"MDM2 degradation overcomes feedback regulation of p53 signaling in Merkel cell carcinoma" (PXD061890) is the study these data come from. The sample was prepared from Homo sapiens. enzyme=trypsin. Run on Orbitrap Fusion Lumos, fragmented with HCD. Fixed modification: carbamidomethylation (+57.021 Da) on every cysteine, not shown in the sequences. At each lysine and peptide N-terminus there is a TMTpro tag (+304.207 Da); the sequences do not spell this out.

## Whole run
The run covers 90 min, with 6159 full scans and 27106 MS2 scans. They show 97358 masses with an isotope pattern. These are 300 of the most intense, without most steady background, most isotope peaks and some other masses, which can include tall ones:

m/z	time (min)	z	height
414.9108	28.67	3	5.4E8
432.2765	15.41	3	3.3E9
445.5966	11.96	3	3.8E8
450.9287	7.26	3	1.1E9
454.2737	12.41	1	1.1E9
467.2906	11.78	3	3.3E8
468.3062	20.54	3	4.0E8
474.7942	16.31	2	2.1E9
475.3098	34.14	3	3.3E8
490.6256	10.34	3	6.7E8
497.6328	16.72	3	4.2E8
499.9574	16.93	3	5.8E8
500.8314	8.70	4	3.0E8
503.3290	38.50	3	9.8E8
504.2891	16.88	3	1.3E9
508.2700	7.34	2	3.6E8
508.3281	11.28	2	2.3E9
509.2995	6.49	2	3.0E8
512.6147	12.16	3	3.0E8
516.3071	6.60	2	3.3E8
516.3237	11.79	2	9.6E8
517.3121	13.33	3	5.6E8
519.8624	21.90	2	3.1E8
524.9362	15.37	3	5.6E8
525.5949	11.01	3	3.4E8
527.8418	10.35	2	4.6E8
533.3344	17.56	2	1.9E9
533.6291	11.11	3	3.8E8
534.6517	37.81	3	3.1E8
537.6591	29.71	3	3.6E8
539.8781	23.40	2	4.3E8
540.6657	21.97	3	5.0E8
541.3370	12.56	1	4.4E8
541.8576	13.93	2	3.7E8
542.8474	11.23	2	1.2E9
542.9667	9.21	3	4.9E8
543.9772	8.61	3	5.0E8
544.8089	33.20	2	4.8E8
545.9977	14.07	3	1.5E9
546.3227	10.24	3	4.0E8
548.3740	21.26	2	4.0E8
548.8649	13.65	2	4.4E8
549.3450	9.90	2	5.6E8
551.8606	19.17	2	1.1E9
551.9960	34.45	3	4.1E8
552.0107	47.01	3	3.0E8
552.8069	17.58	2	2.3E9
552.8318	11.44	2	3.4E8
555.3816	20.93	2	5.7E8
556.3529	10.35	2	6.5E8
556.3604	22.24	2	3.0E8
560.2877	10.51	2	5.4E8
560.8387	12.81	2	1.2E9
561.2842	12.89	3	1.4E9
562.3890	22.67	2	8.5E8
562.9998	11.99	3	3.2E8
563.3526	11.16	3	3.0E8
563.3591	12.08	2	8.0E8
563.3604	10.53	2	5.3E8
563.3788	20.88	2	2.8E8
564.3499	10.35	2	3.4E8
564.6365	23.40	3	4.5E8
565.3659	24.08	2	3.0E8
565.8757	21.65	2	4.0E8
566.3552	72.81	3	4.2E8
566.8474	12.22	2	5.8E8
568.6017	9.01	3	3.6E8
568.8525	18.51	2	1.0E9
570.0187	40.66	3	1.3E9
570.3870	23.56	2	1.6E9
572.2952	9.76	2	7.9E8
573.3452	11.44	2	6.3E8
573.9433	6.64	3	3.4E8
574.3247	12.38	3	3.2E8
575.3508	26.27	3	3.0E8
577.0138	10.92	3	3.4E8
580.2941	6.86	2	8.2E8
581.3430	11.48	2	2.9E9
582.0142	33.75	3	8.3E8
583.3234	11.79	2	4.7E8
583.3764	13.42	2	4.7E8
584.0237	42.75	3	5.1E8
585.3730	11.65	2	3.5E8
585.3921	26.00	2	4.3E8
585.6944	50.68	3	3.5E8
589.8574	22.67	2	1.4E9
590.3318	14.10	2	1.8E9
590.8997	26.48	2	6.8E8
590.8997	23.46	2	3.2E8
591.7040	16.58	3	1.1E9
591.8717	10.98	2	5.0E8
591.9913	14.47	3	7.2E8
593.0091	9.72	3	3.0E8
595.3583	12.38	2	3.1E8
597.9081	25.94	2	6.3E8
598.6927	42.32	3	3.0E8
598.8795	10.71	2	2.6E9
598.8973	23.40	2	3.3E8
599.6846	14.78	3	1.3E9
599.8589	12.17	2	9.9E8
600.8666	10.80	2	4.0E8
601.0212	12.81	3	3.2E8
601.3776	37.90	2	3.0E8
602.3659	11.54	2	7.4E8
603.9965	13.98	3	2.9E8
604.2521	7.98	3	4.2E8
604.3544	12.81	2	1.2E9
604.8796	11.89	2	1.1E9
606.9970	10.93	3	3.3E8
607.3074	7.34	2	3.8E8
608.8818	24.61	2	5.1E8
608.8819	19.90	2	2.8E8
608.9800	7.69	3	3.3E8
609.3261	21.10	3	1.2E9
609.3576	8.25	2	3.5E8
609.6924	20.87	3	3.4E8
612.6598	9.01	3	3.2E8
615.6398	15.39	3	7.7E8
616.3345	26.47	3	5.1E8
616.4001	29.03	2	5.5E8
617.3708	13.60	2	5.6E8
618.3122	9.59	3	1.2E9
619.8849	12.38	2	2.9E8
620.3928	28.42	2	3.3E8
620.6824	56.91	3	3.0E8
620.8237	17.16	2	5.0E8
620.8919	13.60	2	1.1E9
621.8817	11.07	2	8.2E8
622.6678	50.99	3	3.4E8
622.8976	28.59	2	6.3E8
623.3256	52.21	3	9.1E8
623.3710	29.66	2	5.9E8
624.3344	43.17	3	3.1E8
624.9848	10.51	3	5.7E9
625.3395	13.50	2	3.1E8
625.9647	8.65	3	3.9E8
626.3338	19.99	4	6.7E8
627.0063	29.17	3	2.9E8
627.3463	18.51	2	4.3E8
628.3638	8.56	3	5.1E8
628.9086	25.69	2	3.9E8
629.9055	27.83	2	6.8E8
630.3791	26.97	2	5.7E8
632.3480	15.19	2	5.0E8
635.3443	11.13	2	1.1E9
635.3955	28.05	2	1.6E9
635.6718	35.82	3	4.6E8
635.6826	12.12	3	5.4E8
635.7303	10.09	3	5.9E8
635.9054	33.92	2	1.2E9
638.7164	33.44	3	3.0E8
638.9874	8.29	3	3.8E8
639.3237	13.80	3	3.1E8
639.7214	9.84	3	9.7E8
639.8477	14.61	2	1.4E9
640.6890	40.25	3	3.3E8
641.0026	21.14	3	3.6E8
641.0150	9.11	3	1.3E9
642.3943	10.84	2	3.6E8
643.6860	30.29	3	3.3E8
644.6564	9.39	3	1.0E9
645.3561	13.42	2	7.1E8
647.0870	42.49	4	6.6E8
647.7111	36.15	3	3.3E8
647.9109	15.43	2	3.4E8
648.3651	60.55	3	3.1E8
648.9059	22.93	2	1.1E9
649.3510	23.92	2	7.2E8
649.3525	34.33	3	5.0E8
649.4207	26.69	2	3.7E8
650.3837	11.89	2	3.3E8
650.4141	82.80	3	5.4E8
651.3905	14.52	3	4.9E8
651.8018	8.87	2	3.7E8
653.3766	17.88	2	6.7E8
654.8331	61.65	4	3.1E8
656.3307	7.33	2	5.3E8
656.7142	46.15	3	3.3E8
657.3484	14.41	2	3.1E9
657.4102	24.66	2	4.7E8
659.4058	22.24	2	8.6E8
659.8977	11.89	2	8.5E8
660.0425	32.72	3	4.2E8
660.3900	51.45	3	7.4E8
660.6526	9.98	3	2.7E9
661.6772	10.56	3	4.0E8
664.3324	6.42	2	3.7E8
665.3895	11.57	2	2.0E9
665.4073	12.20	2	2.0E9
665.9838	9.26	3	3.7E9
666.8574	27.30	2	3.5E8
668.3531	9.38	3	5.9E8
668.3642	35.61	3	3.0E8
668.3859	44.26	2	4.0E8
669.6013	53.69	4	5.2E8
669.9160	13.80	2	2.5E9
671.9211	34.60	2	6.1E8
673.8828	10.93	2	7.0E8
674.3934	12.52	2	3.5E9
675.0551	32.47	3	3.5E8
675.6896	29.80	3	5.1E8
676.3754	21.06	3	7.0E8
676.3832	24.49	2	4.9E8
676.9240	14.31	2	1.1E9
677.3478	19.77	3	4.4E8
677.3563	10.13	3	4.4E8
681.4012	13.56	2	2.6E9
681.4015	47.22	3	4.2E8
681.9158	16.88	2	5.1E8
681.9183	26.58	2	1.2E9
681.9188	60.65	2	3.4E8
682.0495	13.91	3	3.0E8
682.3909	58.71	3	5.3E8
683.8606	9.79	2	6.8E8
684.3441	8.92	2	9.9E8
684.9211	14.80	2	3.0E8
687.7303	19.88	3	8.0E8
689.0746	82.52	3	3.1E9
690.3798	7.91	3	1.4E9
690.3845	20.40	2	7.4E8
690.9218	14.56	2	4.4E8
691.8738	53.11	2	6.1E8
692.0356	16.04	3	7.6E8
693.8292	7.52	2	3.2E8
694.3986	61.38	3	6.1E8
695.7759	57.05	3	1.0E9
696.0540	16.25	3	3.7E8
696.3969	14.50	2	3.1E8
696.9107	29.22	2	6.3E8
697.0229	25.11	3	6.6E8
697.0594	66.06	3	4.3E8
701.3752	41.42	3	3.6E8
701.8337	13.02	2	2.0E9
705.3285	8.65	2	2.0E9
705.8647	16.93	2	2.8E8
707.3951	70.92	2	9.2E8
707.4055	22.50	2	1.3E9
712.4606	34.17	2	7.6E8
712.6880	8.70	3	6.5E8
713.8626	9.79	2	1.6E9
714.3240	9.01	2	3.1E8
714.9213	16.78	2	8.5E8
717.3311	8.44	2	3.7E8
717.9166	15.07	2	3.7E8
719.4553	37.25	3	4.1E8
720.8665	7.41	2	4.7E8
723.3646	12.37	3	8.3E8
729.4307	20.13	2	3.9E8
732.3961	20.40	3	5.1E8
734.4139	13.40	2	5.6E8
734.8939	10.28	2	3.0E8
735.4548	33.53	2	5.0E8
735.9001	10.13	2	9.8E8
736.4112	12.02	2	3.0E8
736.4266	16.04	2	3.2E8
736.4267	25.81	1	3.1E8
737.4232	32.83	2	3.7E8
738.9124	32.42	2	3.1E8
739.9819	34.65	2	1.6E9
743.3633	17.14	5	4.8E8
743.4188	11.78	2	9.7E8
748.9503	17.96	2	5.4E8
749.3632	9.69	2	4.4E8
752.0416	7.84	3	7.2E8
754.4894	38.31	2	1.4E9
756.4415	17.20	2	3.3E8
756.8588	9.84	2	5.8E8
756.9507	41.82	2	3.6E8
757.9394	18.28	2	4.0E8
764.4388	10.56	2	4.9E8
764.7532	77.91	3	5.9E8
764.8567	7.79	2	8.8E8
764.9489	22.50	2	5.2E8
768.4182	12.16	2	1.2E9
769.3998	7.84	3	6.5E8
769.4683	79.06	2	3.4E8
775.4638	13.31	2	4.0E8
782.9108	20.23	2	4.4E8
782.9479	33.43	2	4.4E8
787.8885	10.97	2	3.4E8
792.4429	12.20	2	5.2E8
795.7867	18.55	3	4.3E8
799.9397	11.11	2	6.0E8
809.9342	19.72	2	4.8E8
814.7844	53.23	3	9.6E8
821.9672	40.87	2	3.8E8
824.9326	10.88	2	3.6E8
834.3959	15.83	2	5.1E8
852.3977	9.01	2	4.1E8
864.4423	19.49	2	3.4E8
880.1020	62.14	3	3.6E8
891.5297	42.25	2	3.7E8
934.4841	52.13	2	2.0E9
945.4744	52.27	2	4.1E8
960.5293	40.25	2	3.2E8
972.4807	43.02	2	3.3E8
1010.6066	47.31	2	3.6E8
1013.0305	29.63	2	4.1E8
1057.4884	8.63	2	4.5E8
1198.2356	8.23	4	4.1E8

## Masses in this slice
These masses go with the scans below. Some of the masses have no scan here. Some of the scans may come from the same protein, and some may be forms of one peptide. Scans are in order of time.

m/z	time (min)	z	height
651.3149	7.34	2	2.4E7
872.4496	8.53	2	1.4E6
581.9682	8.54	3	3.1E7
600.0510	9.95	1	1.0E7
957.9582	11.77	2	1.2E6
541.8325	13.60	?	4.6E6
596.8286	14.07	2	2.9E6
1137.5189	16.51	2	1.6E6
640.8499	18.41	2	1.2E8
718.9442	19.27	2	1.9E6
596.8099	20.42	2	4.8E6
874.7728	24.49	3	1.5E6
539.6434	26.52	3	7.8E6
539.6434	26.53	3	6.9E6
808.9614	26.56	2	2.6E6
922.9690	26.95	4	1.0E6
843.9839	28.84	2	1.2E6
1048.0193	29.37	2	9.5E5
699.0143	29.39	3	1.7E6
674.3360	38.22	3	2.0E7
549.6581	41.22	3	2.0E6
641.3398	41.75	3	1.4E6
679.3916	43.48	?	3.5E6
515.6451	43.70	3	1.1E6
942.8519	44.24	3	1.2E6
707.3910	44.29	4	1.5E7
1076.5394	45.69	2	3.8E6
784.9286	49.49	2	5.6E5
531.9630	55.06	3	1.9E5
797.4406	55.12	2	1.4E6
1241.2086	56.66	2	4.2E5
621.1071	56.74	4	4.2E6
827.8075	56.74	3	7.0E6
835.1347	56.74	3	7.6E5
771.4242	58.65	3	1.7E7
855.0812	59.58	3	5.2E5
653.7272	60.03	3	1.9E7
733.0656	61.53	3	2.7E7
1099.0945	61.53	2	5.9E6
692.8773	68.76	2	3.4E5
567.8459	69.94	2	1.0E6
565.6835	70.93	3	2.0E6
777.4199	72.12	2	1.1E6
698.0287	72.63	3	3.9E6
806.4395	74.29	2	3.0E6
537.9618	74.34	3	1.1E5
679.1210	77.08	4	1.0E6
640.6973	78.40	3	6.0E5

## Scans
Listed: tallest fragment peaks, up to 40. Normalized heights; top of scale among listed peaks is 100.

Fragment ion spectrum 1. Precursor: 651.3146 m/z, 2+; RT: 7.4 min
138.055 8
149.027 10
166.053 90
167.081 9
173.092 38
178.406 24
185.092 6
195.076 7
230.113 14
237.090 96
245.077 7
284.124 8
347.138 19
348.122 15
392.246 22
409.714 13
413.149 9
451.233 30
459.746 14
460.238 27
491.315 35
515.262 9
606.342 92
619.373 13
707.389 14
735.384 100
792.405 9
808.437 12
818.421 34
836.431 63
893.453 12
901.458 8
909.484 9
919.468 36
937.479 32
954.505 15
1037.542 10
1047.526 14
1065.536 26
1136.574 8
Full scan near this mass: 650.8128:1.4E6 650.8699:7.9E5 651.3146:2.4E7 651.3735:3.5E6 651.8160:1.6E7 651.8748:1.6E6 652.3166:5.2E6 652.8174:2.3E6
Annotated peaks:
166.053  y1
237.090  y2
392.246  b1
491.315  b2
606.342  b3
735.384  b4
836.431  b5
937.479  b6
1065.536  b7
1136.574  b8
173.092  y2-64
347.138  y3-18
348.122  y3-17
818.421  b5-18
919.468  b6-18
1047.526  b7-18
707.389  a4
808.437  a5
909.484  a6
1037.542  a7
230.113  int(TQ)
245.077  int(DE)
Match: SVDETTQAM[Oxidation]
Match confidence: very strong, 99%
Alternatives: nothing close
Protein: Splicing factor U2AF 65 kDa subunit (U2AF2, P26368)

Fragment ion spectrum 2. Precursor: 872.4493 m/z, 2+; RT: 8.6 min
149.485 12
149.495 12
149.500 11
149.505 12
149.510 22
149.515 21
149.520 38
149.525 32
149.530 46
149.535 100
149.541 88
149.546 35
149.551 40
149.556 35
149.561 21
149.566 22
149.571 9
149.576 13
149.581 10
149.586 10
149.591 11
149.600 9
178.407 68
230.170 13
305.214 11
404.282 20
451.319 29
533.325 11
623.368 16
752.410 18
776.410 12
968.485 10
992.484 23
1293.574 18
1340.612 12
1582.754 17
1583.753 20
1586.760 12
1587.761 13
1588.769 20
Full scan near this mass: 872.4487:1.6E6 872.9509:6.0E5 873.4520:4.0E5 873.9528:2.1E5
Annotated peaks:
451.319  y1
623.368  y3
752.410  y4
968.485  y6
1340.612  y9
404.282  b1
533.325  b2
776.410  b4
992.484  b6
1293.574  b9
305.214  whole tag
Match: VENETDEGDK
Match confidence: very strong, 99%
Alternatives: nothing close
Protein: SWI/SNF complex subunit SMARCC1 (SMARCC1, Q92922)

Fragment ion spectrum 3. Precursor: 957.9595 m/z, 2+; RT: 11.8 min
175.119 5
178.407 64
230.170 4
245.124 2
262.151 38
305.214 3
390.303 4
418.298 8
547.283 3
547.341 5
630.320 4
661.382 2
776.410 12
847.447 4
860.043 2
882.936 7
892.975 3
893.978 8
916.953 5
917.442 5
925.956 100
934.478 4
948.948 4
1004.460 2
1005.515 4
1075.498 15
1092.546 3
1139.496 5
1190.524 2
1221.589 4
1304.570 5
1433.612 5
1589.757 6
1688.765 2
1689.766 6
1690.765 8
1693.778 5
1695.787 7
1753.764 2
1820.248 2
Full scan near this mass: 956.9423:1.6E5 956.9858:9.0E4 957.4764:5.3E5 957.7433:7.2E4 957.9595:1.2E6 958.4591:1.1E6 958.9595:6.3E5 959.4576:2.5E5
Annotated peaks:
175.119  y1
262.151  y2
547.283  y5
1139.496  y11
418.298  b1
547.341  b2
661.382  b3
776.410  b4
847.447  b5
934.478  b6
1005.515  b7
1092.546  b8
1221.589  b9
245.124  y2-17
630.320  y6-64
1004.460  y10-64
1075.498  y11-64
1190.524  y12-64
1304.570  y13-64
1433.612  y14-64
1589.757  b13-64
390.303  a1
925.956  parent-64^2
948.948  parent-18^2
305.214  whole tag
Match: LENDASASEM[Oxidation]GLDSR
Match confidence: very strong, 99%
Alternatives: nothing close
Protein: Zinc finger and BTB domain-containing protein 34 (ZBTB34, Q8NCN2)

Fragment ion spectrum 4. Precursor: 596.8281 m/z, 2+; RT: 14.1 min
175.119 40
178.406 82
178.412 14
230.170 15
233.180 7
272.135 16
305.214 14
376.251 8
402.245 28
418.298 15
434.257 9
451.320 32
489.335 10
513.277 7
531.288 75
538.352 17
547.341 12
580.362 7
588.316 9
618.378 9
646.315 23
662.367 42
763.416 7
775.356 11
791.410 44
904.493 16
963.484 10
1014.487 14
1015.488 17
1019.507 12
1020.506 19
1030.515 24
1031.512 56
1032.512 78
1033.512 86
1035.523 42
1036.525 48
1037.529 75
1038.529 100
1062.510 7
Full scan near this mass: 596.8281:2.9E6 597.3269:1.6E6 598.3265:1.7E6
Annotated peaks:
175.119  y1
402.245  y3
531.288  y4
646.315  y5
775.356  y6
418.298  b1
547.341  b2
662.367  b3
791.410  b4
904.493  b5
272.135  y2-17
513.277  y4-18
763.416  a4
588.316  parent-17^2
305.214  whole tag
Match: LEDELNR
Match confidence: weak, 50%
Alternatives: IEDELNR (very weak, 25%); LEDEINR (very weak, 25%)
I/L variants: identical fragment masses.
Protein: Desmoplakin (DSP, P15924) (or a close relative)

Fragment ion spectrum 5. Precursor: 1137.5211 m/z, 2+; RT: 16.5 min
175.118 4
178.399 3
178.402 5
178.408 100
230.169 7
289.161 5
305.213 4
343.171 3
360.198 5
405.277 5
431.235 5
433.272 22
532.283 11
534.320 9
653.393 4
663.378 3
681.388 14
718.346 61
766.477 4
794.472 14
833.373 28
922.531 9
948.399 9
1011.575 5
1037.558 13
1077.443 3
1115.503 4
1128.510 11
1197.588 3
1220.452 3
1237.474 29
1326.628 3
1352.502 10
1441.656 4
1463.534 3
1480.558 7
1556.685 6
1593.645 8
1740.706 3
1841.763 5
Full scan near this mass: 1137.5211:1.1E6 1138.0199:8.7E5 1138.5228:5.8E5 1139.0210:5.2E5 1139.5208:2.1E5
Annotated peaks:
175.118  y1
289.161  y3
360.198  y4
431.235  y5
532.283  y6
718.346  y8
833.373  y9
948.399  y10
1077.443  y11
1237.474  y12
1352.502  y13
1480.558  y14
1593.645  y15
1740.706  y16
1841.763  y17
433.272  b1
534.320  b2
681.388  b3
794.472  b4
922.531  b5
1037.558  b6
1197.588  b7
1326.628  b8
1441.656  b9
1556.685  b10
343.171  y4-17
1220.452  y12-17
1463.534  y14-17
663.378  b3-18
405.277  a1
653.393  a3
766.477  a4
1128.510  parent-18^2
305.213  whole tag
Match: QTFLQDCEDDGETAAGGR
Match confidence: very strong, 99%
Alternatives: nothing close
Protein: Protein IMPACT (IMPACT, Q9P2X3)

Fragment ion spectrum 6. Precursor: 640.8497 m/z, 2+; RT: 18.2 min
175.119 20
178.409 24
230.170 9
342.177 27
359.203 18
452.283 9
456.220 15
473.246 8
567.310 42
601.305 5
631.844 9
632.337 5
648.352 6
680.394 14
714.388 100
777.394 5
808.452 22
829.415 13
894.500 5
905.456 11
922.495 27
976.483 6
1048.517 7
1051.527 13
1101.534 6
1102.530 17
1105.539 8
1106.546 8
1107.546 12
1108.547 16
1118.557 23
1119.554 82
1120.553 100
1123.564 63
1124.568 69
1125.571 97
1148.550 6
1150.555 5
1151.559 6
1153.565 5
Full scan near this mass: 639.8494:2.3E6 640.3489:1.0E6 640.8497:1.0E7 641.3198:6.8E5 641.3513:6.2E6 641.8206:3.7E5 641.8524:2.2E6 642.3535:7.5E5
Annotated peaks:
175.119  y1
359.203  y3
473.246  y4
601.305  y5
714.388  y6
829.415  y7
452.283  b1
567.310  b2
680.394  b3
808.452  b4
922.495  b5
342.177  y3-17
456.220  y4-17
894.500  a5
631.844  parent-18^2
632.337  parent-17^2
Match: FDLQNPSR
Match confidence: very strong, 99%
Alternatives: nothing close
Protein: SWI/SNF complex subunit SMARCC1 (SMARCC1, Q92922)

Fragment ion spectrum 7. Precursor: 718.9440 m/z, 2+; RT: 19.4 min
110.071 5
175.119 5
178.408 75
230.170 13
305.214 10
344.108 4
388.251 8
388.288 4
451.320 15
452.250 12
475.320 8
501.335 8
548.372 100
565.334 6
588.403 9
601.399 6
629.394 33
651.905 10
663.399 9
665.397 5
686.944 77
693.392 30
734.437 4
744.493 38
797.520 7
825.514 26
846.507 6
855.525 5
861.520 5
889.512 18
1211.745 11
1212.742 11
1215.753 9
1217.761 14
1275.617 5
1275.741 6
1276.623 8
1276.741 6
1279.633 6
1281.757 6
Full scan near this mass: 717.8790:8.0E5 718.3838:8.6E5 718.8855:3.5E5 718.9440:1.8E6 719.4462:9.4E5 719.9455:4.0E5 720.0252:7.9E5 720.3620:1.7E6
Annotated peaks:
451.320  y1
548.372  y2
744.493  y4
452.250  b1
565.334  b2
693.392  b3
889.512  b5
855.525  y5-17
501.335  b2-64
629.394  b3-64
825.514  b5-64
665.397  a3
861.520  a5
686.944  parent-64^2
305.214  whole tag
Match: M[Oxidation]LQPVPK
Match confidence: very strong, 99%
Alternatives: nothing close
Protein: Helicase SRCAP (SRCAP, Q6ZRS2)

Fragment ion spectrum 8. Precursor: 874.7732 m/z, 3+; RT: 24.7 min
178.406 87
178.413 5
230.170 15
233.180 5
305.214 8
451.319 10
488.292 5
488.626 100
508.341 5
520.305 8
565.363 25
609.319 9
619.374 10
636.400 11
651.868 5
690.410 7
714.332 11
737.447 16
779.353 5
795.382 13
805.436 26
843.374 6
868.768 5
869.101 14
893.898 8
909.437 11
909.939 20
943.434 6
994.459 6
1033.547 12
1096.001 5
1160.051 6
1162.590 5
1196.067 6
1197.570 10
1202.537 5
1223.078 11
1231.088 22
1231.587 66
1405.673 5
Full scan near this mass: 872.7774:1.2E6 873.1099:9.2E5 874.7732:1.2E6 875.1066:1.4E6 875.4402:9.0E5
Annotated peaks:
451.319  y1
508.341  y2
565.363  y3
636.400  y4
737.447  y5
609.319  y9^2
795.382  y12^2
909.437  y14^2
520.305  b3
619.374  b4
690.410  b5
805.436  b6
1033.547  b8
1162.590  b9
1405.673  b11
868.768  parent-18^3
869.101  parent-17^3
305.214  whole tag
909.939  y14^2 iso1
Match: GGTVADLDEQDEETVTAGGK plus a sodium ion in place of a proton (+21.982 Da), site not determined
Match confidence: strong, 90%
Alternatives: nothing close
Protein: SWI/SNF complex subunit SMARCC1 (SMARCC1, Q92922)

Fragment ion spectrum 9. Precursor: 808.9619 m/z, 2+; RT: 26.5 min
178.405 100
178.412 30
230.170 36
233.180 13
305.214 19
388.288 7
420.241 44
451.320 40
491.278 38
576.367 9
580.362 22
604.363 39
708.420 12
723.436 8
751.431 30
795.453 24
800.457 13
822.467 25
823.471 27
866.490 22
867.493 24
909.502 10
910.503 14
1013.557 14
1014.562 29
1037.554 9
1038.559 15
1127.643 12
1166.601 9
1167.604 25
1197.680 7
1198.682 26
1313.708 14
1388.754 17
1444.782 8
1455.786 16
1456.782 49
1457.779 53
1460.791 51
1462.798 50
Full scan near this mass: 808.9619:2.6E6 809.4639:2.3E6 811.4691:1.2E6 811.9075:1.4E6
Annotated peaks:
451.320  y1
580.362  y2
708.420  y3
795.453  y4
866.490  y5
1013.557  y6
1197.680  y8
420.241  b1
491.278  b2
604.363  b3
751.431  b4
822.467  b5
909.502  b6
1037.554  b7
1166.601  b8
576.367  a3
723.436  a4
305.214  whole tag
867.493  y5 iso1
Match: DALFASQEK
Match confidence: very strong, 99%
Alternatives: nothing close
Protein: Peroxisomal biogenesis factor 19 (PEX19, P40855)

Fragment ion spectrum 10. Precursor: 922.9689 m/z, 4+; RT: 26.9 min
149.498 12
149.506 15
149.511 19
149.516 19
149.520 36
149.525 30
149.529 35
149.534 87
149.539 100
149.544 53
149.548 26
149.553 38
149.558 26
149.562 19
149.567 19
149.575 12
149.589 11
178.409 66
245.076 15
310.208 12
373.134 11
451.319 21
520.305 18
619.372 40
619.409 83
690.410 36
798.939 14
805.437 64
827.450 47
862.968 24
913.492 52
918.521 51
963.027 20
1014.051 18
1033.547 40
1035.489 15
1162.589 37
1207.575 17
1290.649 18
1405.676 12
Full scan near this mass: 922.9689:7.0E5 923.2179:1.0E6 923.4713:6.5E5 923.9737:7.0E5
Against scan 8, the neutral mass is about 1066.55 Da heavier. Shared peaks include scan 8's b3, b4, b5, b6, b8, b9, b11 and y1.
Annotated peaks:
451.319  y1
619.409  y3
310.208  y3^2
798.939  y9^2
827.450  y10^2
862.968  y11^2
913.492  y12^2
963.027  y13^2
520.305  b3
619.372  b4
690.410  b5
805.437  b6
918.521  b7
1033.547  b8
1162.589  b9
1290.649  b10
1405.676  b11
245.076  int(DE)
373.134  int(DEQ)
Match: GGTVADLDEQDEETVTAGGKEDEDPAK
Match confidence: very strong, 99%
Alternatives: nothing close
Protein: SWI/SNF complex subunit SMARCC1 (SMARCC1, Q92922)

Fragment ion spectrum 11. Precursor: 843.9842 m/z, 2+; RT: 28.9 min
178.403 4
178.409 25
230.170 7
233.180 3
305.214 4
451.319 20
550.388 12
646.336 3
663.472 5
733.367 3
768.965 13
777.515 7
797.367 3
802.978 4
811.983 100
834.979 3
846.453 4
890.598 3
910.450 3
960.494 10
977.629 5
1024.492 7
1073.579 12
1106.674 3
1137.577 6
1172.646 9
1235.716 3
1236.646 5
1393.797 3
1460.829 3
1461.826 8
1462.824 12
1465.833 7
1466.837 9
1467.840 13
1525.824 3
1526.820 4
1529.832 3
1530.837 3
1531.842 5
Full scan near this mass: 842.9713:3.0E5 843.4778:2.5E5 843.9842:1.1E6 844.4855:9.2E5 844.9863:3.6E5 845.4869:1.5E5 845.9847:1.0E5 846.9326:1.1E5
Annotated peaks:
451.319  y1
550.388  y2
663.472  y3
777.515  y4
890.598  y5
977.629  y6
1106.674  y7
1235.716  y8
797.367  b4
910.450  b5
1024.492  b6
1137.577  b7
1236.646  b8
646.336  b3-64
733.367  b4-64
846.453  b5-64
960.494  b6-64
1073.579  b7-64
1172.646  b8-64
811.983  parent-64^2
834.979  parent-18^2
305.214  whole tag
Match: M[Oxidation]EESLNIVK
Match confidence: very strong, 99%
Alternatives: nothing close
Protein: Vacuolar fusion protein CCZ1 homolog (CCZ1, P86791)

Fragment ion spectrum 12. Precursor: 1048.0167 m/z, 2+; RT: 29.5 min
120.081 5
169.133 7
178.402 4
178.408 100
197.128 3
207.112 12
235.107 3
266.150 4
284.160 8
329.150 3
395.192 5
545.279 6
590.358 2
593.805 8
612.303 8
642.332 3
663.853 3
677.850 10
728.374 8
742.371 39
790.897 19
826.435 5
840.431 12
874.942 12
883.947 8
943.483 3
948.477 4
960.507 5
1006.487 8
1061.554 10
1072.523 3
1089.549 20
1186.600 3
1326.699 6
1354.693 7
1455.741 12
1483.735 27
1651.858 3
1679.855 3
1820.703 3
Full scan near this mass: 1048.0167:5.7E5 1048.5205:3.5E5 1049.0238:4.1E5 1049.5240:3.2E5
Annotated peaks:
329.150  y2
612.303  y5
1006.487  y9
590.358  b2
960.507  b6
1089.549  b7
1186.600  b8
593.805  b8^2
642.332  b9^2
1354.693  b10
677.850  b10^2
1483.735  b11
742.371  b11^2
790.897  b12^2
1679.855  b13
840.431  b13^2
883.947  b14^2
943.483  b6-17
1072.523  b7-17
874.942  b14-18^2
948.477  b15-18^2
1061.554  a7
1326.699  a10
1455.741  a11
1651.858  a13
169.133  int(PV-28)
197.128  int(PV)
207.112  int(SF-28)
235.107  int(SF)
266.150  int(PPA)
284.160  int(PVS)
395.192  int(EPPA)
120.081  F immonium
Match: ERPGSEEPPAEPVSFY
Match confidence: very strong, 99%
Alternatives: nothing close
Protein: Aminopeptidase B (RNPEP, Q9H4A4)

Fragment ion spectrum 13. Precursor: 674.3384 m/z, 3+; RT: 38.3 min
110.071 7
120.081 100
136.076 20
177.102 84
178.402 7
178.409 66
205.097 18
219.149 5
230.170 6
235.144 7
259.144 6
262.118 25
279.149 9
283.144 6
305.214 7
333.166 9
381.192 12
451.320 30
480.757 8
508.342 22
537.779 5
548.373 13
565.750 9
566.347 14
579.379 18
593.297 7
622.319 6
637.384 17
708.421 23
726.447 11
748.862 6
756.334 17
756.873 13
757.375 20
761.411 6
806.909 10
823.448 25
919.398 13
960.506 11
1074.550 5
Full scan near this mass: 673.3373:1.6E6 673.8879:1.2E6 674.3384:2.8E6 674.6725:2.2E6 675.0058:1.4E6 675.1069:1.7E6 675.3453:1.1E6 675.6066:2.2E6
Annotated peaks:
451.320  y1
508.342  y2
579.379  y3
726.447  y4
756.334  b4
919.398  b5
120.081  F immonium
136.076  Y immonium
305.214  whole tag
Match: SM[Oxidation]CGYQTFFAGK
Match confidence: strong, 90%
Alternatives: nothing close
Protein: N-acetylglucosamine-6-sulfatase (GNS, P15586)

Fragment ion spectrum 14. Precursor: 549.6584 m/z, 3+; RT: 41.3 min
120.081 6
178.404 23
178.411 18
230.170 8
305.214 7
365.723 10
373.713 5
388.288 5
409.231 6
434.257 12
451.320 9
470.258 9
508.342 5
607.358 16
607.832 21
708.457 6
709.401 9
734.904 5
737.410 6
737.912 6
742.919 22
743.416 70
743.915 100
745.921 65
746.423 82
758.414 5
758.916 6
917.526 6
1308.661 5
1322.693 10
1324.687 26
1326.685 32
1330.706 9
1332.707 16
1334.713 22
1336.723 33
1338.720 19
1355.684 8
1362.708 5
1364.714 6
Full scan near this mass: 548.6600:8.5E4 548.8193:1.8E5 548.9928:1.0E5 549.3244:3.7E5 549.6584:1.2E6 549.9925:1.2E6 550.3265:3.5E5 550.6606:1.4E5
Annotated peaks:
451.320  y1
508.342  y2
708.457  y4
607.358  y8^2
434.257  b1
305.214  whole tag
Match: EIQLEISGK + a sodium ion in place of a proton (+21.982 Da) (site open)
Match confidence: weak, 40%
Alternatives: other (weak, 60%)
Protein: Nucleolar complex protein 2 homolog (NOC2L, Q9Y3T9), if the peptide is right

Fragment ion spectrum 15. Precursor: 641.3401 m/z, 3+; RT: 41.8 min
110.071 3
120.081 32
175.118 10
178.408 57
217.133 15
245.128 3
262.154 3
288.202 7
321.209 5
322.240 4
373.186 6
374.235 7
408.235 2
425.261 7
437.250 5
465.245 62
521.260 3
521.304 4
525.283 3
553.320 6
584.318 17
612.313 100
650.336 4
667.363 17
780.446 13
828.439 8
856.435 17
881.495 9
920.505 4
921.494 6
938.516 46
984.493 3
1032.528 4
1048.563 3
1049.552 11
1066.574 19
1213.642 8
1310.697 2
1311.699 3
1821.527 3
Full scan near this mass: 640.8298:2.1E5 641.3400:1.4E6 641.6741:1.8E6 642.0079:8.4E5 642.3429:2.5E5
Annotated peaks:
175.118  y1
288.202  y2
425.261  y3
553.320  y4
667.363  y5
780.446  y6
881.495  y7
938.516  y8
1066.574  y9
1213.642  y10
1310.697  y11
465.245  b1
612.313  b2
856.435  b4
984.493  b5
408.235  y3-17
650.336  y5-17
920.505  y8-18
921.494  y8-17
1048.563  y9-18
1049.552  y9-17
437.250  a1
584.318  a2
828.439  a4
217.133  int(FP-28)
245.128  int(FP)
373.186  int(PFQ)
110.071  H immonium
120.081  F immonium
1311.699  y11 iso1
Match: CFPFQGTLNQHLR
Match confidence: very strong, 99%
Alternatives: nothing close
Protein: Zinc finger and BTB domain-containing protein 34 (ZBTB34, Q8NCN2)

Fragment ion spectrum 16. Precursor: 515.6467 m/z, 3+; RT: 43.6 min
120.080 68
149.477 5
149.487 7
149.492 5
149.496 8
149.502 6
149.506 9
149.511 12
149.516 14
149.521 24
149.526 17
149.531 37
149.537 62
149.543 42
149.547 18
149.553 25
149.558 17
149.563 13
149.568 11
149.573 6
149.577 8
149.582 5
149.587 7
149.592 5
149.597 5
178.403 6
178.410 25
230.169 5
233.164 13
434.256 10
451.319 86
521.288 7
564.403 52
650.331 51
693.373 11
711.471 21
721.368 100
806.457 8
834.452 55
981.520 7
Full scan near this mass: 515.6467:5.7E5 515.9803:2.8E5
Annotated peaks:
451.319  y1
564.403  y2
711.471  y3
434.256  b1
521.288  b2
650.331  b3
721.368  b4
834.452  b5
981.520  b6
693.373  a4
806.457  a5
120.080  F immonium
Match: ESEALFLK
Match confidence: very strong, 99%
Alternatives: nothing close
Protein: Protein O-mannosyl-transferase TMTC4 (TMTC4, Q5T4D3)

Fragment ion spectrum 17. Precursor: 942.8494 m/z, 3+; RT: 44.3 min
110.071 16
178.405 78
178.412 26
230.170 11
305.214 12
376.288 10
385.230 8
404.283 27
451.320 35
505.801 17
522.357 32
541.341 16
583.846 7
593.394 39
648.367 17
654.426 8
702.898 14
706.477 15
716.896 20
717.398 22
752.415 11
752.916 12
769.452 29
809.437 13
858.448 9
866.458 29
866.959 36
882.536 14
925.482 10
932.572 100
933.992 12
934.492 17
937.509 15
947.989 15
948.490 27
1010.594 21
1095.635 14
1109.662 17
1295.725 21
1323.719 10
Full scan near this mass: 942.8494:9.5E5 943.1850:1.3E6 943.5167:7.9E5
Annotated peaks:
451.320  y1
522.357  y2
593.394  y3
706.477  y4
932.572  y6
1095.635  y7
1323.719  y9
404.283  b1
541.341  b2
654.426  b3
769.452  b4
385.230  b4^2
882.536  b5
1010.594  b6
505.801  b6^2
1109.662  b7
583.846  b8^2
1295.725  b9
648.367  b9^2
716.896  b10^2
752.415  b11^2
809.437  b12^2
866.458  b13^2
947.989  b14^2
376.288  a1
110.071  H immonium
305.214  whole tag
717.398  b10^2 iso1
752.916  b11^2 iso1
866.959  b13^2 iso1
948.490  b14^2 iso1
Match: VHLDIQVGEHANNYPEIAAK
Match confidence: very strong, 99%
Alternatives: nothing close
Protein: Transmembrane emp24 domain-containing protein 4 (TMED4, Q7Z7H5)

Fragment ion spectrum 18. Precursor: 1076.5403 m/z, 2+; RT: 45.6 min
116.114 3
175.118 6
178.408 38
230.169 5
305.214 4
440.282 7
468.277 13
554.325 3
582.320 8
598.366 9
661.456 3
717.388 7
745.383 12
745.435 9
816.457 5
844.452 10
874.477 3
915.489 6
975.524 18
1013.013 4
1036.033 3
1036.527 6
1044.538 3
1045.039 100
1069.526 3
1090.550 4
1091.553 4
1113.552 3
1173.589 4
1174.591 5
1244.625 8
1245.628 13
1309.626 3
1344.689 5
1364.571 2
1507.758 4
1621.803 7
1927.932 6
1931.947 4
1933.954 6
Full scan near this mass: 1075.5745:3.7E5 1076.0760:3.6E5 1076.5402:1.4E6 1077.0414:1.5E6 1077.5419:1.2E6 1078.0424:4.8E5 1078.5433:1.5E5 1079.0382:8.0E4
Annotated peaks:
175.118  y1
598.366  y6
745.435  y7
874.477  y8
975.524  y9
1090.550  y10
468.277  b1
582.320  b2
745.383  b3
844.452  b4
915.489  b5
1173.589  y11-64
1244.625  y12-64
1113.552  b7-64
440.282  a1
554.325  a2
717.388  a3
816.457  a4
1044.538  parent-64^2
305.214  whole tag
1091.553  y10 iso1
Match: YNYVAM[Oxidation]DTEFPGVVAR
Match confidence: very strong, 99%
Alternatives: nothing close
Protein: CCR4-NOT transcription complex subunit 7 (CNOT7, Q9UIV1)

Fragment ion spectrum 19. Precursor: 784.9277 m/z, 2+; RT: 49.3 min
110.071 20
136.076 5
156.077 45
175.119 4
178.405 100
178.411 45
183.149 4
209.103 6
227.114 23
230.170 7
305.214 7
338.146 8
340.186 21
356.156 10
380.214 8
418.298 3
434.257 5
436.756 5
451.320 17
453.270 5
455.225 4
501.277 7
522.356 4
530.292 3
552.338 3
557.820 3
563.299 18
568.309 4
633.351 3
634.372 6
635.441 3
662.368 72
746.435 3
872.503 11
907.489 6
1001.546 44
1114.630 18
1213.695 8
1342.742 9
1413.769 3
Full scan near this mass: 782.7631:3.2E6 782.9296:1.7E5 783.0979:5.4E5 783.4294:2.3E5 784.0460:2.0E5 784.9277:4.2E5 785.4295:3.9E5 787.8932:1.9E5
Annotated peaks:
156.077  y1
227.114  y2
356.156  y3
455.225  y4
568.309  y5
907.489  y8
434.257  b1
563.299  b2
662.368  b3
872.503  b5
1001.546  b6
1114.630  b7
1213.695  b8
1342.742  b9
1413.769  b10
209.103  y2-18
338.146  y3-18
634.372  a3
340.186  int(PLE)
453.270  int(PLEL)
552.338  int(PLELV)
110.071  H immonium
305.214  whole tag
Match: EEVPLELVEAH
Match confidence: very strong, 99%
Alternatives: nothing close
Protein: SWI/SNF complex subunit SMARCC1 (SMARCC1, Q92922)

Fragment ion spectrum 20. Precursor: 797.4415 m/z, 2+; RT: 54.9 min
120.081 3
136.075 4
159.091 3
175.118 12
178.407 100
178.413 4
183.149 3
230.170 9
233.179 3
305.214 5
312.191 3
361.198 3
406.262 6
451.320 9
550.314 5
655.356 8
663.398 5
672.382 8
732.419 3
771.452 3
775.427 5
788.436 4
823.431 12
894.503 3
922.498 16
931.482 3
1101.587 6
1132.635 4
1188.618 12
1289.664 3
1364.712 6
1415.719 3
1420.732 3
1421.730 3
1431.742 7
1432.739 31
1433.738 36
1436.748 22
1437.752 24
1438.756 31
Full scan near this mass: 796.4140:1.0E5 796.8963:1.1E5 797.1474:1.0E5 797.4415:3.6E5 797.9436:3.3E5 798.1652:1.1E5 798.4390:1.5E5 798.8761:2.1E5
Annotated peaks:
175.118  y1
361.198  y2
672.382  y5
771.452  y6
931.482  y7
1101.587  y9
1188.618  y10
406.262  b1
550.314  b3
663.398  b4
823.431  b5
922.498  b6
1132.635  b8
655.356  y5-17
894.503  a6
788.436  parent-18^2
312.191  int(PLT)
159.091  W immonium
305.214  whole tag
Match: TSGLCVPLTWR
Match confidence: very strong, 99%
Alternatives: nothing close
Protein: CD320 antigen (CD320, Q9NPF0)

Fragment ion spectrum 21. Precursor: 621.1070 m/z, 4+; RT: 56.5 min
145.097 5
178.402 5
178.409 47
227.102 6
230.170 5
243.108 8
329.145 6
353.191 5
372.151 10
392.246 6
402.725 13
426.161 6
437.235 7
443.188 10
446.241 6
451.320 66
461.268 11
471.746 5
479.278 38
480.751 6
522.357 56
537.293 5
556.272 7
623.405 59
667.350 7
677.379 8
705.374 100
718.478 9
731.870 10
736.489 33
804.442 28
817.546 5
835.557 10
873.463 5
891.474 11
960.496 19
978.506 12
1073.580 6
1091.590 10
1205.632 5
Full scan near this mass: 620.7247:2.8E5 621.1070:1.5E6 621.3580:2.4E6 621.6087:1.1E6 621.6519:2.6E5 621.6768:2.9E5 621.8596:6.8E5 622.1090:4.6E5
Annotated peaks:
451.320  y1
522.357  y2
623.405  y3
736.489  y4
835.557  y5
392.246  b1
479.278  b2
705.374  b4
804.442  b5
891.474  b6
978.506  b7
1091.590  b8
1205.632  b9
718.478  y4-18
817.546  y5-18
461.268  b2-18
873.463  b6-18
960.496  b7-18
1073.580  b8-18
677.379  a4
227.102  int(PE)
243.108  int(NQ)
329.145  int(QEA)
372.151  int(NQE)
443.188  int(NQEA)
Match: SSPEVSSINQEALVLTAK
Match confidence: very strong, 99%
Alternatives: nothing close
Protein: Chromatin accessibility complex protein 1 (CHRAC1, Q9NRG0)

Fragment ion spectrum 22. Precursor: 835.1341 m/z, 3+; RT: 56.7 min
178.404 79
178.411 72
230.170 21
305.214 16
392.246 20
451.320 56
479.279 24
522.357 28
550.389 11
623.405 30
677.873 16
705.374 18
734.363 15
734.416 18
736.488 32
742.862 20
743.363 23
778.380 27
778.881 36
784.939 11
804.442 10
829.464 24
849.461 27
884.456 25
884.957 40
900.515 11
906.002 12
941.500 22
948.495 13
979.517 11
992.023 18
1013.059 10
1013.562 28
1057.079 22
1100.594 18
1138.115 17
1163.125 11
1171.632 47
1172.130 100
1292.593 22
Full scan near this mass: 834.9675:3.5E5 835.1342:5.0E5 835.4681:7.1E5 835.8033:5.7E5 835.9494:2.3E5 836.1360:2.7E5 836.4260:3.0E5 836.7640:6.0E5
Annotated peaks:
451.320  y1
522.357  y2
623.405  y3
736.488  y4
1013.059  y16^2
392.246  b1
479.279  b2
705.374  b4
804.442  b5
829.464  parent-17^3
305.214  whole tag
Match: SSPEVSSINQEALVLTAK with a sodium ion in place of a proton (+21.982 Da); the site is not settled
Match confidence: weak, 40%
Alternatives: other (weak, 60%)
Protein: Chromatin accessibility complex protein 1 (CHRAC1, Q9NRG0), if the peptide is right

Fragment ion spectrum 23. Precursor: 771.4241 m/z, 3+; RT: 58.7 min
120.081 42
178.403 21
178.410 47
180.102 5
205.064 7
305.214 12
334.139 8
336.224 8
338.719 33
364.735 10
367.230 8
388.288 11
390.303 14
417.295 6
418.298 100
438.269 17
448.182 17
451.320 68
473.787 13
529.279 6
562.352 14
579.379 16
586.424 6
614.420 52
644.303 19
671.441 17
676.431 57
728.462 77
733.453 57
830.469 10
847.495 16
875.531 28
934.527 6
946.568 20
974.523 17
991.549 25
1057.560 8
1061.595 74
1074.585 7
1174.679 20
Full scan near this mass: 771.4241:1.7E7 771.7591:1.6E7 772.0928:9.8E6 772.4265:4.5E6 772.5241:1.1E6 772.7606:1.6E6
Annotated peaks:
451.320  y1
579.379  y2
676.431  y3
338.719  y3^2
733.453  y4
367.230  y4^2
847.495  y5
934.527  y6
991.549  y7
418.298  b1
614.420  b3
671.441  b4
728.462  b5
875.531  b6
946.568  b7
1061.595  b8
1174.679  b9
562.352  y2-17
830.469  y5-17
974.523  y7-17
1074.585  y8-64
390.303  a1
586.424  a3
205.064  int(M[Oxidation]G)
334.139  int(FAD)
529.279  int(PVGGFA)
120.081  F immonium
305.214  whole tag
Match: LPVGGFADLM[Oxidation]GSNGPQK
Match confidence: very strong, 99%
Alternatives: nothing close
Protein: E3 ubiquitin-protein ligase Itchy homolog (ITCH, Q96J02)

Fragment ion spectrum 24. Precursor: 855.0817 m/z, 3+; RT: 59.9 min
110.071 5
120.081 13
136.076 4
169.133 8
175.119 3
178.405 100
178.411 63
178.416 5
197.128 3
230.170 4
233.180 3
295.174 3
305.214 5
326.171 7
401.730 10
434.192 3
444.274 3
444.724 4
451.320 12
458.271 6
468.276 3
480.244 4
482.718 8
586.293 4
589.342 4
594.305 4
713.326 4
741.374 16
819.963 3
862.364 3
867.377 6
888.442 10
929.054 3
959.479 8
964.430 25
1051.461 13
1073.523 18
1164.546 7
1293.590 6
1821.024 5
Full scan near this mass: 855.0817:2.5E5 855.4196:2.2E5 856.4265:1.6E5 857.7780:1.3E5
Annotated peaks:
175.119  y1
867.377  y7
434.192  y7^2
964.430  y8
482.718  y8^2
1051.461  y9
1164.546  y10
1293.590  y11
594.305  b3
741.374  b4
888.442  b5
959.479  b6
1073.523  b7
326.171  int(PVE)
120.081  F immonium
136.076  Y immonium
305.214  whole tag
Match: DSSFFANPVEISPPYCSQGR selected as M+1
Match confidence: very strong, 99%
Alternatives: nothing close
Protein: Zinc finger and BTB domain-containing protein 34 (ZBTB34, Q8NCN2)

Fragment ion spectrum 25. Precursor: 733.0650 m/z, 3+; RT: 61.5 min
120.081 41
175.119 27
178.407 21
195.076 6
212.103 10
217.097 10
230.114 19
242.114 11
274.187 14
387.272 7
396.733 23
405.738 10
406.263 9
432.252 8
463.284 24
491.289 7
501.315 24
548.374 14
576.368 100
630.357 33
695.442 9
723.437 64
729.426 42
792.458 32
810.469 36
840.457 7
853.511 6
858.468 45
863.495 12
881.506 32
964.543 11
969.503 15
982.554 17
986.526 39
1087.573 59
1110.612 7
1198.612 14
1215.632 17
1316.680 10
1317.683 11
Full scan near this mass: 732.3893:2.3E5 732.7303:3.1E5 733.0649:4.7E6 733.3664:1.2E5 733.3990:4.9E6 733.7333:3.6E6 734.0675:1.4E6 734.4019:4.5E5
Annotated peaks:
175.119  y1
274.187  y2
387.272  y3
501.315  y4
630.357  y5
729.426  y6
858.468  y7
986.526  y8
1087.573  y9
1215.632  y10
1316.680  y11
406.263  b1
463.284  b2
576.368  b3
723.437  b4
810.469  b5
881.506  b6
982.554  b7
1110.612  b8
840.457  y7-18
969.503  y8-17
1198.612  y10-17
792.458  b5-18
863.495  b6-18
964.543  b7-18
548.374  a3
695.442  a4
853.511  a6
212.103  int(TQ-18)
230.114  int(TQ)
120.081  F immonium
1317.683  y11 iso1
Match: TGLFSATQTQEVENLVR
Match confidence: very strong, 99%
Alternatives: nothing close
Protein: ATP-dependent RNA helicase DDX55 (DDX55, Q8NHQ9)

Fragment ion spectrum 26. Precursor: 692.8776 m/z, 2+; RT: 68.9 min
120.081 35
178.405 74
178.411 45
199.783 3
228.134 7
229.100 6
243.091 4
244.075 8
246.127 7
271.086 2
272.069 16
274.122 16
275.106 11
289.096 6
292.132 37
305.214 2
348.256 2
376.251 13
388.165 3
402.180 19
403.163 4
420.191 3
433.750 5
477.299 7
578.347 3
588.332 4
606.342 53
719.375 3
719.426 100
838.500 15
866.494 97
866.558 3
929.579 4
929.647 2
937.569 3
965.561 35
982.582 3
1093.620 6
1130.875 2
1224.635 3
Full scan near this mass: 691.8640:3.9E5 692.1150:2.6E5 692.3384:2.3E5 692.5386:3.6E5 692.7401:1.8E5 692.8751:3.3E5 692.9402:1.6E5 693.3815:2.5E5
Annotated peaks:
292.132  y2
420.191  y3
376.251  b1
477.299  b2
606.342  b3
719.426  b4
866.494  b5
965.561  b6
1093.620  b7
274.122  y2-18
402.180  y3-18
403.163  y3-17
588.332  b3-18
348.256  a1
578.347  a3
838.500  a5
937.569  a6
228.134  int(VQ)
289.096  int(QC)
388.165  int(VQC)
120.081  F immonium
305.214  whole tag
Match: ATELFVQCL
Match confidence: very strong, 99%
Alternatives: nothing close
Protein: Chromatin accessibility complex protein 1 (CHRAC1, Q9NRG0)

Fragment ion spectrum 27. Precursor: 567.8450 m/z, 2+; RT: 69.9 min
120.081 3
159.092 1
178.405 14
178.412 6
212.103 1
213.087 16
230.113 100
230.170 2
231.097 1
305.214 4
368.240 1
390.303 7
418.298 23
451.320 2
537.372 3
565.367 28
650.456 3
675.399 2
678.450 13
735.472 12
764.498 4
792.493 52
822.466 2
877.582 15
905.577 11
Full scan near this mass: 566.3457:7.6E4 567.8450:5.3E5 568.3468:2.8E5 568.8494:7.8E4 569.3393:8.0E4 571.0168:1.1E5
Annotated peaks:
230.113  y2
418.298  b1
565.367  b2
678.450  b3
735.472  b4
792.493  b5
905.577  b6
212.103  y2-18
213.087  y2-17
390.303  a1
537.372  a2
650.456  a3
764.498  a5
877.582  a6
120.081  F immonium
305.214  whole tag
Match: LFIGGLPN
Match confidence: very strong, 99%
Alternatives: nothing close
Protein: Splicing factor U2AF 65 kDa subunit (U2AF2, P26368)

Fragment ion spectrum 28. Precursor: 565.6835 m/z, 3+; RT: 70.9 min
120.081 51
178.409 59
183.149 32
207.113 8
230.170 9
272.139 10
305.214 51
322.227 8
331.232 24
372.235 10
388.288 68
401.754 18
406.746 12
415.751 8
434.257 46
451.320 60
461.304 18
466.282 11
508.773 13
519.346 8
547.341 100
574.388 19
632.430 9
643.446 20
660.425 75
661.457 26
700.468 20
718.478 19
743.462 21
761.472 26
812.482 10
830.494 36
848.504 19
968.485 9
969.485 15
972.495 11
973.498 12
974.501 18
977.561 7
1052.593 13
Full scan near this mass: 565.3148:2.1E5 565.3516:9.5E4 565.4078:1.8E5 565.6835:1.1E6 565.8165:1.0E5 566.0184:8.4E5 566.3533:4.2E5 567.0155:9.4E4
Annotated peaks: no ion series assigned
Match: not identified

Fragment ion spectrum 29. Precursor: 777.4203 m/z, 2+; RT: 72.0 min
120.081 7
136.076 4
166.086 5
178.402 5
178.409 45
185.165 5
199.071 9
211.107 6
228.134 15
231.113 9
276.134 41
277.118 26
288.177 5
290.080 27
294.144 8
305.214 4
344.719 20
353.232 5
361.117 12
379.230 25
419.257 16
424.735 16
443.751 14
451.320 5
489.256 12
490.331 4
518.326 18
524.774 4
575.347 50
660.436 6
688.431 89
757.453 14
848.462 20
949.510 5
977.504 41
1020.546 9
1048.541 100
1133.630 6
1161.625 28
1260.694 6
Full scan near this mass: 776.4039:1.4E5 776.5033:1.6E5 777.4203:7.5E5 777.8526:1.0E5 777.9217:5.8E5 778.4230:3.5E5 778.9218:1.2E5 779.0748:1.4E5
Annotated peaks:
166.086  y1
294.144  y2
419.257  b1
518.326  b2
575.347  b3
688.431  b4
848.462  b5
977.504  b6
1048.541  b7
1161.625  b8
1260.694  b9
276.134  y2-18
277.118  y2-17
490.331  a2
660.436  a4
949.510  a6
1020.546  a7
1133.630  a8
228.134  int(VQ)
290.080  int(CE)
361.117  int(CEA)
120.081  F immonium
305.214  whole tag
Match: NVGLCEAIVQF
Match confidence: very strong, 99%
Alternatives: nothing close
Protein: Vacuolar fusion protein CCZ1 homolog (CCZ1, P86791)

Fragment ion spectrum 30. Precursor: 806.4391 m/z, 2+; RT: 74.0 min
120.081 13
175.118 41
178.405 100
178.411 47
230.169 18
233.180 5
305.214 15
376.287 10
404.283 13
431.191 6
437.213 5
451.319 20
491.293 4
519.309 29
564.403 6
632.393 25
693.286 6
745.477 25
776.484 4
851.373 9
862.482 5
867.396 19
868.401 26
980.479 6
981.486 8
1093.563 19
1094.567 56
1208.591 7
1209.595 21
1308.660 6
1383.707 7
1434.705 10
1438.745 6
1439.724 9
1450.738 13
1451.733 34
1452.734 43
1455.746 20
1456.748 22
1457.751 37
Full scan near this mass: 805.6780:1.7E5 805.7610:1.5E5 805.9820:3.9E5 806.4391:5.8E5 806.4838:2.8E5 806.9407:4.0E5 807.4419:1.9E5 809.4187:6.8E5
Annotated peaks:
175.118  y1
437.213  y3
867.396  y7
980.479  y8
1093.563  y9
1208.591  y10
404.283  b1
519.309  b2
632.393  b3
745.477  b4
376.287  a1
431.191  int(PGFE)
693.286  int(PGFEFD)
120.081  F immonium
305.214  whole tag
Match: VDIIPGFEFDR
Match confidence: very strong, 99%
Alternatives: nothing close
Protein: Aminopeptidase B (RNPEP, Q9H4A4)

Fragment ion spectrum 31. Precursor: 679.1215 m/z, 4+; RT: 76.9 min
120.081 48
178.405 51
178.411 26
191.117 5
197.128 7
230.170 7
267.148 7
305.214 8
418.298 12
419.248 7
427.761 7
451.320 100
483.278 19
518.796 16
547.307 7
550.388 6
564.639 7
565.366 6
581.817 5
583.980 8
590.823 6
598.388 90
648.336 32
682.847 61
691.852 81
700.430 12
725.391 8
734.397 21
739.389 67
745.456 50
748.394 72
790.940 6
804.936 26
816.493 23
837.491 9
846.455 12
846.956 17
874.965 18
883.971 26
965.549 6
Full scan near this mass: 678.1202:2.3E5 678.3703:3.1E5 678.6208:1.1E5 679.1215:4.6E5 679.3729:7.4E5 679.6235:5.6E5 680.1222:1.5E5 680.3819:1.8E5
Annotated peaks:
451.320  y1
598.388  y2
745.456  y3
816.493  y4
874.965  y14^2
418.298  b1
700.430  b4
837.491  b5
419.248  b5^2
965.549  b6
483.278  b6^2
518.796  b7^2
547.307  b8^2
590.823  b9^2
648.336  b10^2
691.852  b11^2
748.394  b12^2
804.936  b13^2
883.971  b15^2
581.817  b9-18^2
682.847  b11-18^2
739.389  b12-18^2
846.455  b14-18^2
120.081  F immonium
305.214  whole tag
846.956  b14-18^2 iso1
Match: IGPQHQAGSDSLLTGMAFFK
Match confidence: very strong, 99%
Alternatives: nothing close
Protein: CCR4-NOT transcription complex subunit 7 (CNOT7, Q9UIV1)

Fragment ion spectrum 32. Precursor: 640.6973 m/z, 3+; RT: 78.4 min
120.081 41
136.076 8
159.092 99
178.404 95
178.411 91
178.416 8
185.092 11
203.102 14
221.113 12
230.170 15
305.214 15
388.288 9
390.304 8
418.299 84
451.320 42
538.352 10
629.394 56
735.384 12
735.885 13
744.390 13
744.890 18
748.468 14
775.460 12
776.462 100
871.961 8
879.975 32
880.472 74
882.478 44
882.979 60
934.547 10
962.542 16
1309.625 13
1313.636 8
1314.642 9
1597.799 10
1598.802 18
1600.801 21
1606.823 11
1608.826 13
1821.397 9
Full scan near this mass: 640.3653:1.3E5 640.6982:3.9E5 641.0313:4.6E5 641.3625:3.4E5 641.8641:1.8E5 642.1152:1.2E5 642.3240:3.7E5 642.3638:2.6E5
Annotated peaks: no ion series assigned
Match: no peptide assigned

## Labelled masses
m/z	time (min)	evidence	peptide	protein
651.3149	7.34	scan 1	SVDETTQAM[Oxidation]	U2AF2
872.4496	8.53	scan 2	VENETDEGDK	SMARCC1
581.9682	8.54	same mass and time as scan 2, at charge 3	VENETDEGDK	SMARCC1
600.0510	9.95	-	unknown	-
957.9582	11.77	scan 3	LENDASASEM[Oxidation]GLDSR	ZBTB34
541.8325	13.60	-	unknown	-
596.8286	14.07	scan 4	LEDELNR (I or L uncertain)	DSP (or a close relative)
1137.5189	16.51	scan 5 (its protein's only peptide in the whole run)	QTFLQDCEDDGETAAGGR	IMPACT (rests on one peptide)
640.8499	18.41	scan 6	FDLQNPSR	SMARCC1
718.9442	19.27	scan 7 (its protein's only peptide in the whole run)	M[Oxidation]LQPVPK	SRCAP (rests on one peptide)
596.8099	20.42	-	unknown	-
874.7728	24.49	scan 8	GGTVADLDEQDEETVTAGGK, carrying a sodium ion in place of a proton (+21.982 Da) at an undetermined site	SMARCC1
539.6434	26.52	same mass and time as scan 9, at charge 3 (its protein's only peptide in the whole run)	DALFASQEK	PEX19 (rests on one peptide)
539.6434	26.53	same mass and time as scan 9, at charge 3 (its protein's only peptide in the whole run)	DALFASQEK	PEX19 (rests on one peptide)
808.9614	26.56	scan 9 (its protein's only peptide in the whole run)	DALFASQEK	PEX19 (rests on one peptide)
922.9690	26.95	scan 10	GGTVADLDEQDEETVTAGGKEDEDPAK	SMARCC1
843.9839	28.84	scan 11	M[Oxidation]EESLNIVK	CCZ1
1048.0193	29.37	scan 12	ERPGSEEPPAEPVSFY	RNPEP
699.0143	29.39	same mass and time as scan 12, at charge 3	ERPGSEEPPAEPVSFY	RNPEP
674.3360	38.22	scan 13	SM[Oxidation]CGYQTFFAGK	GNS
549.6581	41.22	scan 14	EIQLEISGK and a sodium ion in place of a proton (+21.982 Da), position not fixed by the fragments (only a guess)	NOC2L, if the peptide is right
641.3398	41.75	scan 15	CFPFQGTLNQHLR	ZBTB34
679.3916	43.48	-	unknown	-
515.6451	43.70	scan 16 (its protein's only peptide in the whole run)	ESEALFLK	TMTC4 (rests on one peptide)
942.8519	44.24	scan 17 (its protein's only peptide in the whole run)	VHLDIQVGEHANNYPEIAAK	TMED4 (rests on one peptide)
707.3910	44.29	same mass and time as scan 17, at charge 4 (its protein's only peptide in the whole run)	VHLDIQVGEHANNYPEIAAK	TMED4 (rests on one peptide)
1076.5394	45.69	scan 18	YNYVAM[Oxidation]DTEFPGVVAR	CNOT7
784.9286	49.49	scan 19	EEVPLELVEAH	SMARCC1
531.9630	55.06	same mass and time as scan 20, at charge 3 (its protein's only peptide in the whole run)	TSGLCVPLTWR	CD320 (rests on one peptide)
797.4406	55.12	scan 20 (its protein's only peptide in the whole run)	TSGLCVPLTWR	CD320 (rests on one peptide)
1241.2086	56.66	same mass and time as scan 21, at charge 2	SSPEVSSINQEALVLTAK	CHRAC1
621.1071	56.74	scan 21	SSPEVSSINQEALVLTAK	CHRAC1
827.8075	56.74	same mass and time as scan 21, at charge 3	SSPEVSSINQEALVLTAK	CHRAC1
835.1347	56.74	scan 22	SSPEVSSINQEALVLTAK, carrying a sodium ion in place of a proton (+21.982 Da) at an undetermined site (only a guess)	CHRAC1, if the peptide is right
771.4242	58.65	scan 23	LPVGGFADLM[Oxidation]GSNGPQK	ITCH
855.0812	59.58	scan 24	DSSFFANPVEISPPYCSQGR selected as M+1	ZBTB34
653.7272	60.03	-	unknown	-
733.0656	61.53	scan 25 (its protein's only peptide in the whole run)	TGLFSATQTQEVENLVR	DDX55 (rests on one peptide)
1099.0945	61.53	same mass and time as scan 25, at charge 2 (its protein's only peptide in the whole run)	TGLFSATQTQEVENLVR	DDX55 (rests on one peptide)
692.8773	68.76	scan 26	ATELFVQCL	CHRAC1
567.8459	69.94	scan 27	LFIGGLPN	U2AF2
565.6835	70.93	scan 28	unknown	-
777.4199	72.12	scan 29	NVGLCEAIVQF	CCZ1
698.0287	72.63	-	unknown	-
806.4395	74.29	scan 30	VDIIPGFEFDR	RNPEP
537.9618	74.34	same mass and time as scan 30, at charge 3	VDIIPGFEFDR	RNPEP
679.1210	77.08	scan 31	IGPQHQAGSDSLLTGMAFFK	CNOT7
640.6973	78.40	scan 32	unknown	-

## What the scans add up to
- Scans 1 and 27: 2 peptides of Splicing factor U2AF 65 kDa subunit (U2AF2, P26368). These scans cover residues 204-212 and 261-268 of its 475 residues.
- Scans 2, 6, 8, 10 and 19: 5 peptides of SWI/SNF complex subunit SMARCC1 (SMARCC1, Q92922). These scans cover residues 137-144, 402-428, 727-737 and 797-806 of its 1105 residues.
- Scans 3, 15 and 24: 3 peptides of Zinc finger and BTB domain-containing protein 34 (ZBTB34, Q8NCN2). These scans cover residues 153-172, 436-448 and 475-489 of its 500 residues.
- Scans 11 and 29: 2 peptides of Vacuolar fusion protein CCZ1 homolog (CCZ1, P86791). These scans cover residues 61-71 and 213-221 of its 482 residues.
- Scans 12 and 30: 2 peptides of Aminopeptidase B (RNPEP, Q9H4A4). These scans cover residues 96-111 and 471-481 of its 650 residues.
- Scans 18 and 31: 2 peptides of CCR4-NOT transcription complex subunit 7 (CNOT7, Q9UIV1). These scans cover residues 34-49 and 221-240 of its 285 residues.
- Scans 21 and 26: 2 peptides of Chromatin accessibility complex protein 1 (CHRAC1, Q9NRG0). These scans cover residues 30-56 of its 131 residues. Scan 22 may belong here too.